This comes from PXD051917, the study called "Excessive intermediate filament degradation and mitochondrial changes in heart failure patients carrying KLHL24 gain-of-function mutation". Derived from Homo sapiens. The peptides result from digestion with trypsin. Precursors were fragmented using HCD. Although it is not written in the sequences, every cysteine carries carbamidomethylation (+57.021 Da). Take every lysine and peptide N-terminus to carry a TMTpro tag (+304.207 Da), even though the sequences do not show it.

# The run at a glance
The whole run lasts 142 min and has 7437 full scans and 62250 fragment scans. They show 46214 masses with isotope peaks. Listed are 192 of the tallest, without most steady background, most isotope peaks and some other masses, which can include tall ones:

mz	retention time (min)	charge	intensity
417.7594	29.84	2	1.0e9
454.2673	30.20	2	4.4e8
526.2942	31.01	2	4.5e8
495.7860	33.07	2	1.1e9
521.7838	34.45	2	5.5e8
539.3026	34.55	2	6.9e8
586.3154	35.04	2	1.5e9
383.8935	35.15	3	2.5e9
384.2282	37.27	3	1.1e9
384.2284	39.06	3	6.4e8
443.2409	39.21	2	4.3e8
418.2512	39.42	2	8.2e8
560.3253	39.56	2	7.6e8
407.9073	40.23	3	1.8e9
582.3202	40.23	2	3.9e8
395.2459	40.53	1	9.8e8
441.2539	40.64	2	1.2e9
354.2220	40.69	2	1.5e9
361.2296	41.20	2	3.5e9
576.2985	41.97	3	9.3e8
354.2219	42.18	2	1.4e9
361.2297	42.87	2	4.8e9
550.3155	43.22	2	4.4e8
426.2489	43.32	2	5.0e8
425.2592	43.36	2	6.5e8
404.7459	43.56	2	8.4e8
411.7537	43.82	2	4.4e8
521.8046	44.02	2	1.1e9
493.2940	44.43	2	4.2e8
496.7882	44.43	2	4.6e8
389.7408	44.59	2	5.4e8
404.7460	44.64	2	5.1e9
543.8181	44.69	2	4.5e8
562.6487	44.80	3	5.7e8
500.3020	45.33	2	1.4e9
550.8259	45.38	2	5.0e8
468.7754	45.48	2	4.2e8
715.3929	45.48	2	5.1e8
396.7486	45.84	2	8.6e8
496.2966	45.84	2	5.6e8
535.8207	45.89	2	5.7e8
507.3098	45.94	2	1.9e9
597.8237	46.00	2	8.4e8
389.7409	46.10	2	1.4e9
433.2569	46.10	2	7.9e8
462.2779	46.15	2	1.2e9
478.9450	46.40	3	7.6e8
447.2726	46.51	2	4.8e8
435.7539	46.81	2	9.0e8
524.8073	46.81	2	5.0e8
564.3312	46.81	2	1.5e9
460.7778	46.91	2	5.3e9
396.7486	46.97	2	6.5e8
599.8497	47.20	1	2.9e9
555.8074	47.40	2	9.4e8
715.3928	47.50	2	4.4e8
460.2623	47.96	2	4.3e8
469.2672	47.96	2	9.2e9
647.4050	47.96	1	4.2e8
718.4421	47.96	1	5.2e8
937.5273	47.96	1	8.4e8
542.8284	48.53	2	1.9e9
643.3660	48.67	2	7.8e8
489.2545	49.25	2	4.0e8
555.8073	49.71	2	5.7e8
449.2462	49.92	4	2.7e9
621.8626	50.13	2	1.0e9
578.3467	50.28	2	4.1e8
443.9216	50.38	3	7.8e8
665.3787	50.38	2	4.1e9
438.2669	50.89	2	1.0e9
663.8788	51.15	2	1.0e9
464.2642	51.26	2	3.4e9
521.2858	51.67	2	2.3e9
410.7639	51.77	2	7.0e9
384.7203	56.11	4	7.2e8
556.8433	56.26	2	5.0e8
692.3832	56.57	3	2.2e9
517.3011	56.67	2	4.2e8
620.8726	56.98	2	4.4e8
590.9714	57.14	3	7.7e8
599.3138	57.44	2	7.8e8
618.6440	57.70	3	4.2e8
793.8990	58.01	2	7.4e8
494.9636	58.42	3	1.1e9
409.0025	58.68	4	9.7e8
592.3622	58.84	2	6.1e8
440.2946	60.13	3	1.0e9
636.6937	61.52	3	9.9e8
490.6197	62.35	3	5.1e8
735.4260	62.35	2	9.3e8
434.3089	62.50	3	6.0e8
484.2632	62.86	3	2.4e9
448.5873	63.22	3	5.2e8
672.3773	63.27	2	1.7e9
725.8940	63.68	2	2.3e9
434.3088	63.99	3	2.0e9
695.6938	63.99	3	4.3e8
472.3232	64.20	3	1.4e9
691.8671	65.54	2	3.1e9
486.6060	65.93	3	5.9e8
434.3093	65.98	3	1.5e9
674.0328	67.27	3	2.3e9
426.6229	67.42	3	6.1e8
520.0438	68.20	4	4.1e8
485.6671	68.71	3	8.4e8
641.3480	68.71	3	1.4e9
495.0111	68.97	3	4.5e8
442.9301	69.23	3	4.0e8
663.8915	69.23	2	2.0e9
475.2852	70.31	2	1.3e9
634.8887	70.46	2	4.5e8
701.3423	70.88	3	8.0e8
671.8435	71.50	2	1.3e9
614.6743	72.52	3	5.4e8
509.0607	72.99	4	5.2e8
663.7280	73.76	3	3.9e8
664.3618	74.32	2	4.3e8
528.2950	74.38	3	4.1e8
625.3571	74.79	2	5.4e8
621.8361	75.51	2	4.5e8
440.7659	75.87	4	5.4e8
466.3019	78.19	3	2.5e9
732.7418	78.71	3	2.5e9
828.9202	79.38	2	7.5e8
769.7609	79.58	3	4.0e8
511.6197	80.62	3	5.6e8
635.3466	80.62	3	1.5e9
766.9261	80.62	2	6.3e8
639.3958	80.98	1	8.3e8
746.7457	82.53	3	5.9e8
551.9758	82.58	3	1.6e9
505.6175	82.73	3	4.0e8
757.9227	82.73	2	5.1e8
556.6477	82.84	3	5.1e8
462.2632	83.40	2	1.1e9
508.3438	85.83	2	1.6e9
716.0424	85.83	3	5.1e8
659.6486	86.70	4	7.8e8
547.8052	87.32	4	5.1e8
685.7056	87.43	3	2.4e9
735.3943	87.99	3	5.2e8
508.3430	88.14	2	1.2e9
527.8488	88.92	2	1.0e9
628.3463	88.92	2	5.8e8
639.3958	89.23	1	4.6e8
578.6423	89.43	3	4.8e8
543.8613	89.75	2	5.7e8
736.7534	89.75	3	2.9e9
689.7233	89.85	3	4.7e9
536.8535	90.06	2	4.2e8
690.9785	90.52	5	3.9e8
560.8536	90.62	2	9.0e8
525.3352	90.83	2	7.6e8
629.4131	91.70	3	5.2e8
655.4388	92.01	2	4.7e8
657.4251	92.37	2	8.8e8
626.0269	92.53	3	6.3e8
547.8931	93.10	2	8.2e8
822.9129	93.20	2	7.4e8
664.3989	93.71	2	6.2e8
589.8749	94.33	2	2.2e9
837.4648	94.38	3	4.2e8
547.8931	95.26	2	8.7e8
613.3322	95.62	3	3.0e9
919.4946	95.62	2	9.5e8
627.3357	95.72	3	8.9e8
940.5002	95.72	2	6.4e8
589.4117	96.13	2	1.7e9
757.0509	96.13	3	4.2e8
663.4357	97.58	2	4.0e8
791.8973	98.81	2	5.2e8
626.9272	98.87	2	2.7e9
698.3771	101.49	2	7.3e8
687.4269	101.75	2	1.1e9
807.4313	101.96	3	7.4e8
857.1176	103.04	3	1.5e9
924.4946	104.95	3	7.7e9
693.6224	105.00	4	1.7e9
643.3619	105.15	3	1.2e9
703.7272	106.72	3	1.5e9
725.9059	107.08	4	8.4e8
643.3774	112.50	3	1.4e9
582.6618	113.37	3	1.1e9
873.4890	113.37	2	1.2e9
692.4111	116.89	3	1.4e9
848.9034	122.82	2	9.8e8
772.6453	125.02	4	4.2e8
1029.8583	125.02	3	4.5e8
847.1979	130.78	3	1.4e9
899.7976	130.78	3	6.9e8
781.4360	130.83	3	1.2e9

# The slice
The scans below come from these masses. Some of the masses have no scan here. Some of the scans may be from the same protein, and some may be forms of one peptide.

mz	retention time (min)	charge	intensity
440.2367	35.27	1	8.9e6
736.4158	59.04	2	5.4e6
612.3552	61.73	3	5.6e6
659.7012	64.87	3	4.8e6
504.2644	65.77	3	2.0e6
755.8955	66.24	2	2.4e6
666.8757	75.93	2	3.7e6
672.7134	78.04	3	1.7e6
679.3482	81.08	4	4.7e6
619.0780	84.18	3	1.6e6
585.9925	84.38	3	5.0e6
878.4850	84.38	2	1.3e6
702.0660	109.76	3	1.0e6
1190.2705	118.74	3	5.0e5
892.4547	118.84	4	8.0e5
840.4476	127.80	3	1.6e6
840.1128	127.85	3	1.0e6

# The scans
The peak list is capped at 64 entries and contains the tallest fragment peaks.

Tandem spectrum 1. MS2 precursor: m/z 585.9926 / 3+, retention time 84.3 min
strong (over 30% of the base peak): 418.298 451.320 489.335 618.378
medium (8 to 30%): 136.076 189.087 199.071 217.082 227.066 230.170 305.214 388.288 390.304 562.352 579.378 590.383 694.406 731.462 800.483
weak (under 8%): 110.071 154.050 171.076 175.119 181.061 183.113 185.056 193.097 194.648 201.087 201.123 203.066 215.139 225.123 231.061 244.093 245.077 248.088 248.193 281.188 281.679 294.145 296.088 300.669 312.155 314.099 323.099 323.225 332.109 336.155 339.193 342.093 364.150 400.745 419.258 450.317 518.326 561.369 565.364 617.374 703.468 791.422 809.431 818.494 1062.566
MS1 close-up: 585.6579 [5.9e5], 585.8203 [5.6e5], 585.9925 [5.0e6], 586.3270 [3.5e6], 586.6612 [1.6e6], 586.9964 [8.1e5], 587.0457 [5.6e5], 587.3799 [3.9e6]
ID: IAELSEDDQK
Estimated confidence: 0.99
From: GTP-binding protein 4 (GTPBP4, Q9BZE4)
Peaks accounted for:
internal LS-H2O: 183.113
internal SE-CO: 189.087
internal SE-H2O: 199.071
internal AE: 201.087
internal LS: 201.123
internal DD-CO: 203.066
internal SE: 217.082
internal ED-H2O: 227.066
internal DD: 231.061
internal DQ: 244.093
internal ED: 245.077
y2-NH3++: 281.679
tag ion: 305.214
internal SED-H2O: 314.099
internal SED: 332.109
y3-NH3++: 339.193
a1: 390.304
b1: 418.298
y1: 451.320
b2: 489.335
y2-H2O: 561.369
y2-NH3: 562.352
y2: 579.378
a3: 590.383
b3: 618.378
y3: 694.406
a4: 703.468
b4: 731.462
y4-H2O: 791.422
b5-H2O: 800.483
y4: 809.431
b5: 818.494
b7: 1062.566

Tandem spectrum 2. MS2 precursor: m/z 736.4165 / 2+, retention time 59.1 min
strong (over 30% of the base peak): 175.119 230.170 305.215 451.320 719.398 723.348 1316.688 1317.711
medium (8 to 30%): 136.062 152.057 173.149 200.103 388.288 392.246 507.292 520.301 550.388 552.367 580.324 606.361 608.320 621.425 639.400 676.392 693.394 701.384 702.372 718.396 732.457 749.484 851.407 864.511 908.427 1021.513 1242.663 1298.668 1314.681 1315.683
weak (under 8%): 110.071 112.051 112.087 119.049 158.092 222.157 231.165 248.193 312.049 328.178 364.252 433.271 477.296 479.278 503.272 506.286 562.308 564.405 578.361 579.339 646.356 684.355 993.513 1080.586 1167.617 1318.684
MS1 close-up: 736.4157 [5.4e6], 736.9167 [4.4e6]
ID: SSEDQGIK
Estimated confidence: 0.99
From: Death-inducer obliterator 1 (DIDO1, Q9BTC0)
Peaks accounted for:
tag ion: 305.215
a1: 364.252
b1: 392.246
y1: 451.320
b2: 479.278
y2: 564.405
a3: 580.324
b3: 608.320
y3: 621.425
b4: 723.348
y4-NH3: 732.457
y4: 749.484
b5: 851.407
y5: 864.511
b6: 908.427
a7: 993.513
b7: 1021.513
y7: 1080.586

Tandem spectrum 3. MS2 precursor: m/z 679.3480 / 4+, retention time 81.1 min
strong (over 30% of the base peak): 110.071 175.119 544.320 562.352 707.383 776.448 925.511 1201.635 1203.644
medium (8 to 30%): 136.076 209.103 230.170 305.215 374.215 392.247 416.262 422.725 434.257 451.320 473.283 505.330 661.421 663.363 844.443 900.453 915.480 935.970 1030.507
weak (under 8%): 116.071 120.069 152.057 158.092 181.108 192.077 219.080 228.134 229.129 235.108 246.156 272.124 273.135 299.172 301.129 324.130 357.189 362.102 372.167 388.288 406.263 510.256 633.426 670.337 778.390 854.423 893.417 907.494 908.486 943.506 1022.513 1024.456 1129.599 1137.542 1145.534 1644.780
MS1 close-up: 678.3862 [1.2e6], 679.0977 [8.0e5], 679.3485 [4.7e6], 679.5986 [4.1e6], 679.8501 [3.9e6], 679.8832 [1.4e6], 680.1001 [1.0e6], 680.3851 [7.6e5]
ID: SLGVDMDDKDDAHYAVQAR
Estimated confidence: 0.99
From: GTP-binding protein 4 (GTPBP4, Q9BZE4)
Peaks accounted for:
Imm-H: 110.071
Imm-Y: 136.076
y1-NH3: 158.092
y1: 175.119
internal AH-CO: 181.108
internal AH: 209.103
internal VQ: 228.134
y2-NH3: 229.129
internal YA: 235.108
y2: 246.156
internal GVD: 272.124
internal HY-CO: 273.135
internal AVQ: 299.172
internal HY: 301.129
tag ion: 305.215
internal DAH: 324.130
y3-NH3: 357.189
internal DMD: 362.102
internal AHY: 372.167
y3: 374.215
b1: 392.247
y7++: 422.725
y4: 473.283
b2: 505.330
y5: 544.320
b3: 562.352
a4: 633.426
b4: 661.421
internal DDK: 663.363
y6: 707.383
b5: 776.448
internal DDKD: 778.390
y7: 844.443
b11++: 900.453
b6: 907.494
y8: 915.480
b12++: 935.970
b7: 1022.513
y9: 1030.507
b8: 1137.542
y10: 1145.534

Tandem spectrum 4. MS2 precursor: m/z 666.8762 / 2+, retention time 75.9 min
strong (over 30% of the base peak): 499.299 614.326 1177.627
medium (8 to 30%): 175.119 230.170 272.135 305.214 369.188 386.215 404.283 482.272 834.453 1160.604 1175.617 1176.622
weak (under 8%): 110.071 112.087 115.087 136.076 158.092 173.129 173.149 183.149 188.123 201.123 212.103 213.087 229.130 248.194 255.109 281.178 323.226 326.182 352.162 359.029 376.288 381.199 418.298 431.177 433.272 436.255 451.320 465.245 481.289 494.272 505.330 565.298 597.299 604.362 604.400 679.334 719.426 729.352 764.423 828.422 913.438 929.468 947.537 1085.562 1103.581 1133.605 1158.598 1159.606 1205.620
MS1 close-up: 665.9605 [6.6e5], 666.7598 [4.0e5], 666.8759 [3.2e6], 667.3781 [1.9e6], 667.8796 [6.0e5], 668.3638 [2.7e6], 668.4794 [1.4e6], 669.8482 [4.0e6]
ID: VTVDDLPNR
Estimated confidence: 0.99
From: Death-inducer obliterator 1 (DIDO1, Q9BTC0)
Peaks accounted for:
Imm-R-NH3: 112.087
y1-NH3: 158.092
internal TV-CO: 173.129
y1: 175.119
internal TV: 201.123
internal PN: 212.103
y2-NH3: 272.135
tag ion: 305.214
y3-NH3: 369.188
a1: 376.288
y3: 386.215
b1: 404.283
internal TVDD: 431.177
y4-H2O: 481.289
y4-NH3: 482.272
y4: 499.299
b2: 505.330
y5-NH3: 597.299
b3: 604.400
y5: 614.326
b4: 719.426
y6: 729.352
y7: 828.422
b5: 834.453
y8: 929.468
b6: 947.537

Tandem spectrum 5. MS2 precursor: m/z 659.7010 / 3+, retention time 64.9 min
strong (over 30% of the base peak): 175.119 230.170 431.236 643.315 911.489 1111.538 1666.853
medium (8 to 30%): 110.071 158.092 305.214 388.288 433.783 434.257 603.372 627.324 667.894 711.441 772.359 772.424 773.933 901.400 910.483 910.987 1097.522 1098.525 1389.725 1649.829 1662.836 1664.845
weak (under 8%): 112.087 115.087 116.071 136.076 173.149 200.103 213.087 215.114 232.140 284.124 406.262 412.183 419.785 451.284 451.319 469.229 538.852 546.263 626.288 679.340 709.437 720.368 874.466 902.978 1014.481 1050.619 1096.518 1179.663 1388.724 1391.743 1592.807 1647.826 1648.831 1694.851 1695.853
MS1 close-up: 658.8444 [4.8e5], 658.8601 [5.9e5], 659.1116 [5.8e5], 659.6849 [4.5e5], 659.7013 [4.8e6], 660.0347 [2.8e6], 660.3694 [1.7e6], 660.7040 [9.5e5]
ID: EKPLEEPDAQGR
Estimated confidence: 0.99
From: Death-inducer obliterator 1 (DIDO1, Q9BTC0)
Peaks accounted for:
Imm-R-NH3: 112.087
y1-NH3: 158.092
y1: 175.119
internal AQ: 200.103
internal PD: 213.087
y2-NH3: 215.114
y2: 232.140
internal PDA: 284.124
tag ion: 305.214
a1: 406.262
internal PDAQ: 412.183
y4: 431.236
b2++: 433.783
b1: 434.257
internal PLEE: 469.229
b4++: 538.852
y5: 546.263
b5++: 603.372
y6-NH3: 626.288
y6: 643.315
b6++: 667.894
y7: 772.359
y11++: 772.424
b8++: 773.933
y8: 901.400
y9: 1014.481
y10: 1111.538

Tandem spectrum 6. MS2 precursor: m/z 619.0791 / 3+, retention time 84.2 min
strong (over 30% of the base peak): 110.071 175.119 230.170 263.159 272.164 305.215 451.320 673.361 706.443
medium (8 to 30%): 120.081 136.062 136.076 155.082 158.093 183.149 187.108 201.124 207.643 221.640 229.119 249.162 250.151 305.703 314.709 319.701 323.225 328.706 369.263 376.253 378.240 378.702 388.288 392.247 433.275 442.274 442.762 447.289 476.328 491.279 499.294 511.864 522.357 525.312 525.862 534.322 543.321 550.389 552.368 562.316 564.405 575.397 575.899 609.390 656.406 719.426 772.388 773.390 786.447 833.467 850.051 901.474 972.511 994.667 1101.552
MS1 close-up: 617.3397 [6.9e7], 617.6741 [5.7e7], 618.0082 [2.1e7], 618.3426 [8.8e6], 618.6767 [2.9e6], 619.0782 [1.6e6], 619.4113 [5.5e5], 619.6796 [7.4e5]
ID: KITVVPSAK
Estimated confidence: 0.99
From: GTP-binding protein 4 (GTPBP4, Q9BZE4)
Peaks accounted for:
tag ion: 305.215
b1++: 369.263
y1: 451.320
b3++: 476.328
y2: 522.357
b4++: 525.862
b5++: 575.397
b5++ 13C: 575.899
y3: 609.390
y4: 706.443
Looks chimeric with: HTLVEADIGIQAER (3+), giving y1 175.119, b2 543.321, b3 656.406, y6 673.361, y7 786.447, y8 901.474, y9 972.511, y10 1101.552

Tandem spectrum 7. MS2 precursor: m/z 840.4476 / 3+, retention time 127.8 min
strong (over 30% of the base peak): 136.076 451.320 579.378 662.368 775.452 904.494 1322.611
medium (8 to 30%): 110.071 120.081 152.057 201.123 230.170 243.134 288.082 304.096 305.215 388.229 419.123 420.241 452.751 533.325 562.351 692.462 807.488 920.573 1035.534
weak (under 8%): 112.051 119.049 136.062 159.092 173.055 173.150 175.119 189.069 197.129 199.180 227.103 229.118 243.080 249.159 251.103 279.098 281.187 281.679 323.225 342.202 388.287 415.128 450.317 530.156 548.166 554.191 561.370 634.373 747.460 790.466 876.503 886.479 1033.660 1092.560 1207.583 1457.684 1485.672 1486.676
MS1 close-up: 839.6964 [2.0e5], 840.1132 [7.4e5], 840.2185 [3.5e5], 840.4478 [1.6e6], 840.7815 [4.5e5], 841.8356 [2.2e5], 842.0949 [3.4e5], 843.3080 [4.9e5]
ID: DLELEMGDDYILDLQK at M+1
Estimated confidence: 0.99
From: GTP-binding protein 4 (GTPBP4, Q9BZE4)
Peaks accounted for:
Imm-Y: 136.076
internal GD: 173.055
internal MG: 189.069
internal LD-CO: 201.123
internal LD: 229.118
internal LE: 243.134
internal DY-CO: 251.103
internal DY: 279.098
y2-NH3++: 281.679
internal GDD: 288.082
internal MGD: 304.096
tag ion: 305.215
internal ILD: 342.202
internal MGDD: 419.123
b1: 420.241
y1: 451.320
b2: 533.325
y2-H2O: 561.370
y2-NH3: 562.351
y2: 579.378
a3: 634.373
b3: 662.368
y3: 692.462
a4: 747.460
b4: 775.452
y4-NH3: 790.466
y4: 807.488
a5: 876.503
b5-H2O: 886.479
b5: 904.494
y5: 920.573
y6: 1033.660
b6: 1035.534
b7: 1092.560
b8: 1207.583
b9: 1322.611
a10: 1457.684
b10: 1485.672
b10 13C: 1486.676

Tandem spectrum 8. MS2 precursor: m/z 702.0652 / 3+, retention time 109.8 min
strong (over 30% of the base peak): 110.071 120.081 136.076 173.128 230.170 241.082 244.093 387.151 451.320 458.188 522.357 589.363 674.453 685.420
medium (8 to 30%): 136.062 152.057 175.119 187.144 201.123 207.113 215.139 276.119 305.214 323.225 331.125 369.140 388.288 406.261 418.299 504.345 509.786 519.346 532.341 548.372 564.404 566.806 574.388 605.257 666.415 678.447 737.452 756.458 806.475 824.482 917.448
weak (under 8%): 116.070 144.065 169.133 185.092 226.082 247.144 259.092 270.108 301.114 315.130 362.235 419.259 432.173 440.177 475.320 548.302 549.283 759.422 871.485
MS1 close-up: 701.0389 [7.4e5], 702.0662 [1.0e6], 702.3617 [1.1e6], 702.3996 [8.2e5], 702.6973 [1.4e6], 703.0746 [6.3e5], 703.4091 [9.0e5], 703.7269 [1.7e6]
ID: TIFASHGNFFNIK
Estimated confidence: 0.99
From: Fat storage-inducing transmembrane protein 1 (FITM1, A5D6W6)
Peaks accounted for:
Imm-H: 110.071
Imm-F: 120.081
tag ion: 305.214
b1: 406.261
y1: 451.320
b7++: 509.786
b2: 519.346
y2: 564.404
b8++: 566.806
b3: 666.415
y3: 678.447
b4: 737.452
b5-H2O: 806.475
b5: 824.482

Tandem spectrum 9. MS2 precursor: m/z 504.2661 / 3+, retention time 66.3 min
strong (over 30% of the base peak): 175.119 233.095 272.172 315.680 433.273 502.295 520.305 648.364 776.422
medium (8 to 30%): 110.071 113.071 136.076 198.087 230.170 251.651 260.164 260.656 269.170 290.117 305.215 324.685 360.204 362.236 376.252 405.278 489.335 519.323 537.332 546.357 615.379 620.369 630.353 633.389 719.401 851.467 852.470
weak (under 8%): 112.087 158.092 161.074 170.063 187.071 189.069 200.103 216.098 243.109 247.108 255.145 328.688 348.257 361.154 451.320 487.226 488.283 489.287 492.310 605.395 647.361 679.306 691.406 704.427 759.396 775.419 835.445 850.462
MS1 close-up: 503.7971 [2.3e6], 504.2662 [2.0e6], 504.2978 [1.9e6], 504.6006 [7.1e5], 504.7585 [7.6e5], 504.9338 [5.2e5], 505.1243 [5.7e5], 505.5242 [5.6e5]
ID: ALGSAQYEDPR
Estimated confidence: 0.99
From: Death-inducer obliterator 1 (DIDO1, Q9BTC0)
Peaks accounted for:
Imm-R-NH3: 112.087
Imm-Y: 136.076
y1-NH3: 158.092
y1: 175.119
internal GSA-H2O: 198.087
internal GSA: 216.098
y2-NH3: 255.145
y2: 272.172
tag ion: 305.215
a1: 348.257
b1: 376.252
b2: 489.335
b3: 546.357
a4: 605.395
b4-H2O: 615.379
b4: 633.389
y5: 679.306
b5: 704.427

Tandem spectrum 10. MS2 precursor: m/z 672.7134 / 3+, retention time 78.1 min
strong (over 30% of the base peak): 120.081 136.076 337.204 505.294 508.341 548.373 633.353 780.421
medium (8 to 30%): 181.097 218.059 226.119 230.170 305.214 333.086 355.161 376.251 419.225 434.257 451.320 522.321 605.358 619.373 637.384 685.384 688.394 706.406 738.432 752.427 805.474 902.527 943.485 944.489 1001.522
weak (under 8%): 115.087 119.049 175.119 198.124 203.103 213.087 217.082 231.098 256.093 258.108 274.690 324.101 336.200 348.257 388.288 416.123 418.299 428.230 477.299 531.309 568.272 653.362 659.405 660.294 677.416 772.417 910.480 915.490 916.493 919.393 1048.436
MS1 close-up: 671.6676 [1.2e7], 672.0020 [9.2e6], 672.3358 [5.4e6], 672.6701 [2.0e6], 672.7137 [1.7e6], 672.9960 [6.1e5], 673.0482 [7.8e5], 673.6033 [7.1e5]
ID: EPPGSTAGLPQEPK
Estimated confidence: 0.99
From: Death-inducer obliterator 1 (DIDO1, Q9BTC0)
Peaks accounted for:
y2++: 274.690
tag ion: 305.214
b1: 434.257
y1: 451.320
b2: 531.309
y2: 548.373
y3-H2O: 659.405
y3: 677.416
b4: 685.384
b5: 772.417
y4: 805.474
y5: 902.527
b8: 1001.522

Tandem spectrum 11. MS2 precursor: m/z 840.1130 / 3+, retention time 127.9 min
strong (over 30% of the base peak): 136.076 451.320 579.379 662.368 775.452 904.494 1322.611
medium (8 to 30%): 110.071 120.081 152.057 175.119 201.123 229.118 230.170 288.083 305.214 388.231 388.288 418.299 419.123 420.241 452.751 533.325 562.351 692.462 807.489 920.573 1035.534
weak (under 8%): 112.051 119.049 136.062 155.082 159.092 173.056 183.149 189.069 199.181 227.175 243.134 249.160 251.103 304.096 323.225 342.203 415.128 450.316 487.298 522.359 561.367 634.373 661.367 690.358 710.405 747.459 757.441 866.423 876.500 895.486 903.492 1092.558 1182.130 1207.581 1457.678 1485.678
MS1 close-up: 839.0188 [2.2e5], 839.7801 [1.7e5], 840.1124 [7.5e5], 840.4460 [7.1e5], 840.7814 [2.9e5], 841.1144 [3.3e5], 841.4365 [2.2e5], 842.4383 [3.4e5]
ID: DLELEMGDDYILDLQK
Estimated confidence: 0.99
From: GTP-binding protein 4 (GTPBP4, Q9BZE4)
Peaks accounted for:
Imm-Y: 136.076
internal GD: 173.056
internal MG: 189.069
internal IL-CO: 199.181
internal LD-CO: 201.123
internal IL: 227.175
internal LD: 229.118
internal LE: 243.134
internal GDD: 288.083
internal MGD: 304.096
tag ion: 305.214
internal ILD: 342.203
internal MGDD: 419.123
b1: 420.241
y1: 451.320
b2: 533.325
y2-H2O: 561.367
y2-NH3: 562.351
y2: 579.379
a3: 634.373
b3: 662.368
y3: 692.462
a4: 747.459
b4-H2O: 757.441
b4: 775.452
y4: 807.489
a5: 876.500
b5: 904.494
y5: 920.573
b6: 1035.534
b7: 1092.558
b8: 1207.581
b9: 1322.611
a10: 1457.678
b10: 1485.678

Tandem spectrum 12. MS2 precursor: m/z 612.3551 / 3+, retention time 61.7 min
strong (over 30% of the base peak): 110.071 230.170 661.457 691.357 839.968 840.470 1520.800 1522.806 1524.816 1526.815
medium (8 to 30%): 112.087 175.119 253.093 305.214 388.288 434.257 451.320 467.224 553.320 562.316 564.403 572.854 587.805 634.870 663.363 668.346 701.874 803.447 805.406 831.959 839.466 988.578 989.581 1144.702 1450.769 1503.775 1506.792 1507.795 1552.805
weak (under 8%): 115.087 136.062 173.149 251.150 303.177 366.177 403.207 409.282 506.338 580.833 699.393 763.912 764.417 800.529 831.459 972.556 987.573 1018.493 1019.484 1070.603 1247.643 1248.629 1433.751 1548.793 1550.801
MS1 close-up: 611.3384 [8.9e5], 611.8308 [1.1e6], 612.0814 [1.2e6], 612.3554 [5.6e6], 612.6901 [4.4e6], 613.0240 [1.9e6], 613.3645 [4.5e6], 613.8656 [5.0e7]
ID: EQEPTERPLK
Estimated confidence: 0.99
From: Death-inducer obliterator 1 (DIDO1, Q9BTC0)
Peaks accounted for:
Imm-R-NH3: 112.087
tag ion: 305.214
y4++: 409.282
b1: 434.257
y1: 451.320
b2: 562.316
y2: 564.403
y7++: 572.854
b7++: 587.805
y3: 661.457
a3: 663.363
b3: 691.357
y4-NH3: 800.529
b6: 1018.493
y7: 1144.702

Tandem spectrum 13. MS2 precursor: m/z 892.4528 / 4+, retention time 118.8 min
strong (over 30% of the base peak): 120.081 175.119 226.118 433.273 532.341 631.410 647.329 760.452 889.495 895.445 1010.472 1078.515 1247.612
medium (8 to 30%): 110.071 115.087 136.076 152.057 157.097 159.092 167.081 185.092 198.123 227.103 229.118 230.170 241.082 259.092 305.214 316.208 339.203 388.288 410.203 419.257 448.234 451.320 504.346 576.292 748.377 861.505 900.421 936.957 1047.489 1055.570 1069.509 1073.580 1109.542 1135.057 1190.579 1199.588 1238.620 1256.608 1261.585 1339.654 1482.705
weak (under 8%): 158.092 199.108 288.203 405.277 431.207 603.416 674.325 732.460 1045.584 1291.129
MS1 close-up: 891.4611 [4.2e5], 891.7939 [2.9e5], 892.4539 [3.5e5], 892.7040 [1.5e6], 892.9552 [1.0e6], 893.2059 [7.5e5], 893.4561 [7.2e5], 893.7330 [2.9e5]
ID: QVVEEPSPQLPADRFSPEFVDFTAQCLR
Estimated confidence: 0.99
From: Dual specificity mitogen-activated protein kinase kinase 3 (MAP2K3, P46734)
Peaks accounted for:
Imm-F: 120.081
internal PS-CO: 157.097
y1-NH3: 158.092
internal PS-H2O: 167.081
y1: 175.119
internal PS: 185.092
internal PQ-CO: 198.123
internal EP-CO: 199.108
internal PQ: 226.118
internal EP: 227.103
internal VE: 229.118
internal EE-H2O: 241.082
internal EE: 259.092
y2: 288.203
tag ion: 305.214
internal PQL: 339.203
a1: 405.277
internal PSPQ: 410.203
y3-NH3: 431.207
b1: 433.273
y3: 448.234
a2: 504.346
b2: 532.341
y4: 576.292
a3: 603.416
b3: 631.410
y5: 647.329
internal PADRFS: 674.325
a4: 732.460
y6: 748.377
b4: 760.452
a5: 861.505
b5: 889.495
y7: 895.445
y15++: 936.957
y8: 1010.472
a7: 1045.584
b7-H2O: 1055.570
y18-H2O++: 1069.509
b7: 1073.580
y18++: 1078.515
y9: 1109.542
y19++: 1135.057
y20-NH3++: 1190.579
y21++: 1247.612
y10: 1256.608
y22++: 1291.129
y23++: 1339.654
y12: 1482.705

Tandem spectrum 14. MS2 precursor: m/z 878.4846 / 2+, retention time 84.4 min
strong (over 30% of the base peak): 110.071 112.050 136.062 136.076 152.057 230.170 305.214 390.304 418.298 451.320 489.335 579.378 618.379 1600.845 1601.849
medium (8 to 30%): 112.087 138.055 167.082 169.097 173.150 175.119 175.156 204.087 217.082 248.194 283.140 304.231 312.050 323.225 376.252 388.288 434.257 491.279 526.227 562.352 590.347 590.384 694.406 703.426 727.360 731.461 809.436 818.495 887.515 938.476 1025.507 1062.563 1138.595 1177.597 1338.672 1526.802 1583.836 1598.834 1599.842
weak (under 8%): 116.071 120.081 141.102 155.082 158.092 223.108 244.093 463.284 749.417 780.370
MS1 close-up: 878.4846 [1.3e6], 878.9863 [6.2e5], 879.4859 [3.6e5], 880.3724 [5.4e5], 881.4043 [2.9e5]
The same neutral mass as scan 1, at another charge and at about the same time. Recurring here: scan 1's b3, b4, b5, b7, y1, y2, y3 and y4.
ID: IAELSEDDQK
Estimated confidence: 0.99
From: GTP-binding protein 4 (GTPBP4, Q9BZE4)
Peaks accounted for:
tag ion: 305.214
a1: 390.304
b1: 418.298
y1: 451.320
b2: 489.335
y2-NH3: 562.352
y2: 579.378
a3: 590.384
b3: 618.379
y3: 694.406
b4: 731.461
y4: 809.436
b5: 818.495
y5: 938.476
y6: 1025.507
b7: 1062.563
y7: 1138.595
b8: 1177.597
y9: 1338.672

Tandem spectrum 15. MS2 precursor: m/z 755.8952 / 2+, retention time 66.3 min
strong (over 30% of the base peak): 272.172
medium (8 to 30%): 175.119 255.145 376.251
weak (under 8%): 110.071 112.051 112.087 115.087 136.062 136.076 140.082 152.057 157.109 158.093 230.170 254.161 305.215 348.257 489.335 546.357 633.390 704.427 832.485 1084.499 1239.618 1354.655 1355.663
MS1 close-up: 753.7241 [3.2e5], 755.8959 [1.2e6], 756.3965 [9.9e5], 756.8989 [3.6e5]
Same neutral mass as scan 9, at another charge and at about the same time. The peaks in common include that scan's b1, b2, b3, b4, b5, y1 and y2.
ID: ALGSAQYEDPR
Estimated confidence: 0.99
From: Death-inducer obliterator 1 (DIDO1, Q9BTC0)
Peaks accounted for:
Imm-R-NH3: 112.087
Imm-Y: 136.076
y1-H2O: 157.109
y1-NH3: 158.093
y1: 175.119
y2-H2O: 254.161
y2-NH3: 255.145
y2: 272.172
tag ion: 305.215
a1: 348.257
b1: 376.251
b2: 489.335
b3: 546.357
b4: 633.390
b5: 704.427
b6: 832.485
b9: 1239.618

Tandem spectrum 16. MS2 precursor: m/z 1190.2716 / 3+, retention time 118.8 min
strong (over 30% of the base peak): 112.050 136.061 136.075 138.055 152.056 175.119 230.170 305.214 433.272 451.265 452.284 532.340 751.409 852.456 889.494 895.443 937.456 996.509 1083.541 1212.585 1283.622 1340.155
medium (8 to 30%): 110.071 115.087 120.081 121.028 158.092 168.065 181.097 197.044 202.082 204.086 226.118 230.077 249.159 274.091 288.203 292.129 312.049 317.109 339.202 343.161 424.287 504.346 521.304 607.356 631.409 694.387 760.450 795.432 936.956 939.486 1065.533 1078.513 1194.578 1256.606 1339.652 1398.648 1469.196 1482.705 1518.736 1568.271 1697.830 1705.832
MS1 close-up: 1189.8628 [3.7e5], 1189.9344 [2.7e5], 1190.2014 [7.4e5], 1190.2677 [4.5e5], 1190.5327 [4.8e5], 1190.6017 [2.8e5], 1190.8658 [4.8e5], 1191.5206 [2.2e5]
ID: QVVEEPSPQLPADRFSPEFVDFTAQCLR at M+2
Estimated confidence: 0.90
From: Dual specificity mitogen-activated protein kinase kinase 3 (MAP2K3, P46734)
Peaks accounted for:
Imm-F: 120.081
y1-NH3: 158.092
y1: 175.119
y2: 288.203
tag ion: 305.214
internal PQL: 339.202
b1: 433.272
a2: 504.346
b2: 532.340
b3: 631.409
b4: 760.450
b5: 889.494
y7: 895.443
y15++: 936.956
y15++ 13C: 937.456
y18++: 1078.513
y10: 1256.606
y23++: 1339.652
y23++ 13C: 1340.155
y12: 1482.705

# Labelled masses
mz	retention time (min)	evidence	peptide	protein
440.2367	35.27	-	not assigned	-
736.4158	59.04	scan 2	SSEDQGIK	DIDO1
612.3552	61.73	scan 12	EQEPTERPLK	DIDO1
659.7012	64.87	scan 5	EKPLEEPDAQGR	DIDO1
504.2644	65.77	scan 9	ALGSAQYEDPR	DIDO1
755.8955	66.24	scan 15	ALGSAQYEDPR	DIDO1
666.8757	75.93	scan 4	VTVDDLPNR	DIDO1
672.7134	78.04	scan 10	EPPGSTAGLPQEPK	DIDO1
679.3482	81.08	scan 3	SLGVDMDDKDDAHYAVQAR	GTPBP4
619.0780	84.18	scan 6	KITVVPSAK	GTPBP4
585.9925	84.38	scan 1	IAELSEDDQK	GTPBP4
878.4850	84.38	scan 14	IAELSEDDQK	GTPBP4
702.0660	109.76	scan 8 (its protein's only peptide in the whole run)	TIFASHGNFFNIK	FITM1 (rests on one peptide)
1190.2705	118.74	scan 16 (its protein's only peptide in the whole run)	QVVEEPSPQLPADRFSPEFVDFTAQCLR at M+2	MAP2K3 (rests on one peptide)
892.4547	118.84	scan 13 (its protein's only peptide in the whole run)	QVVEEPSPQLPADRFSPEFVDFTAQCLR	MAP2K3 (rests on one peptide)
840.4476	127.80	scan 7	DLELEMGDDYILDLQK at M+1	GTPBP4
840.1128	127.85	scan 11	DLELEMGDDYILDLQK	GTPBP4

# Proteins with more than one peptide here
- Scans 1, 3, 6, 7, 11 and 14: 4 peptides of GTP-binding protein 4 (GTPBP4, Q9BZE4). These scans cover residues 8-16, 296-305, 400-415 and 526-544 of its 634 residues.
- Scans 2, 4, 5, 9, 10, 12 and 15: 6 peptides of Death-inducer obliterator 1 (DIDO1, Q9BTC0). These scans cover residues 173-182, 360-367, 1334-1347, 1439-1447, 1694-1704 and 2097-2108 of its 2240 residues.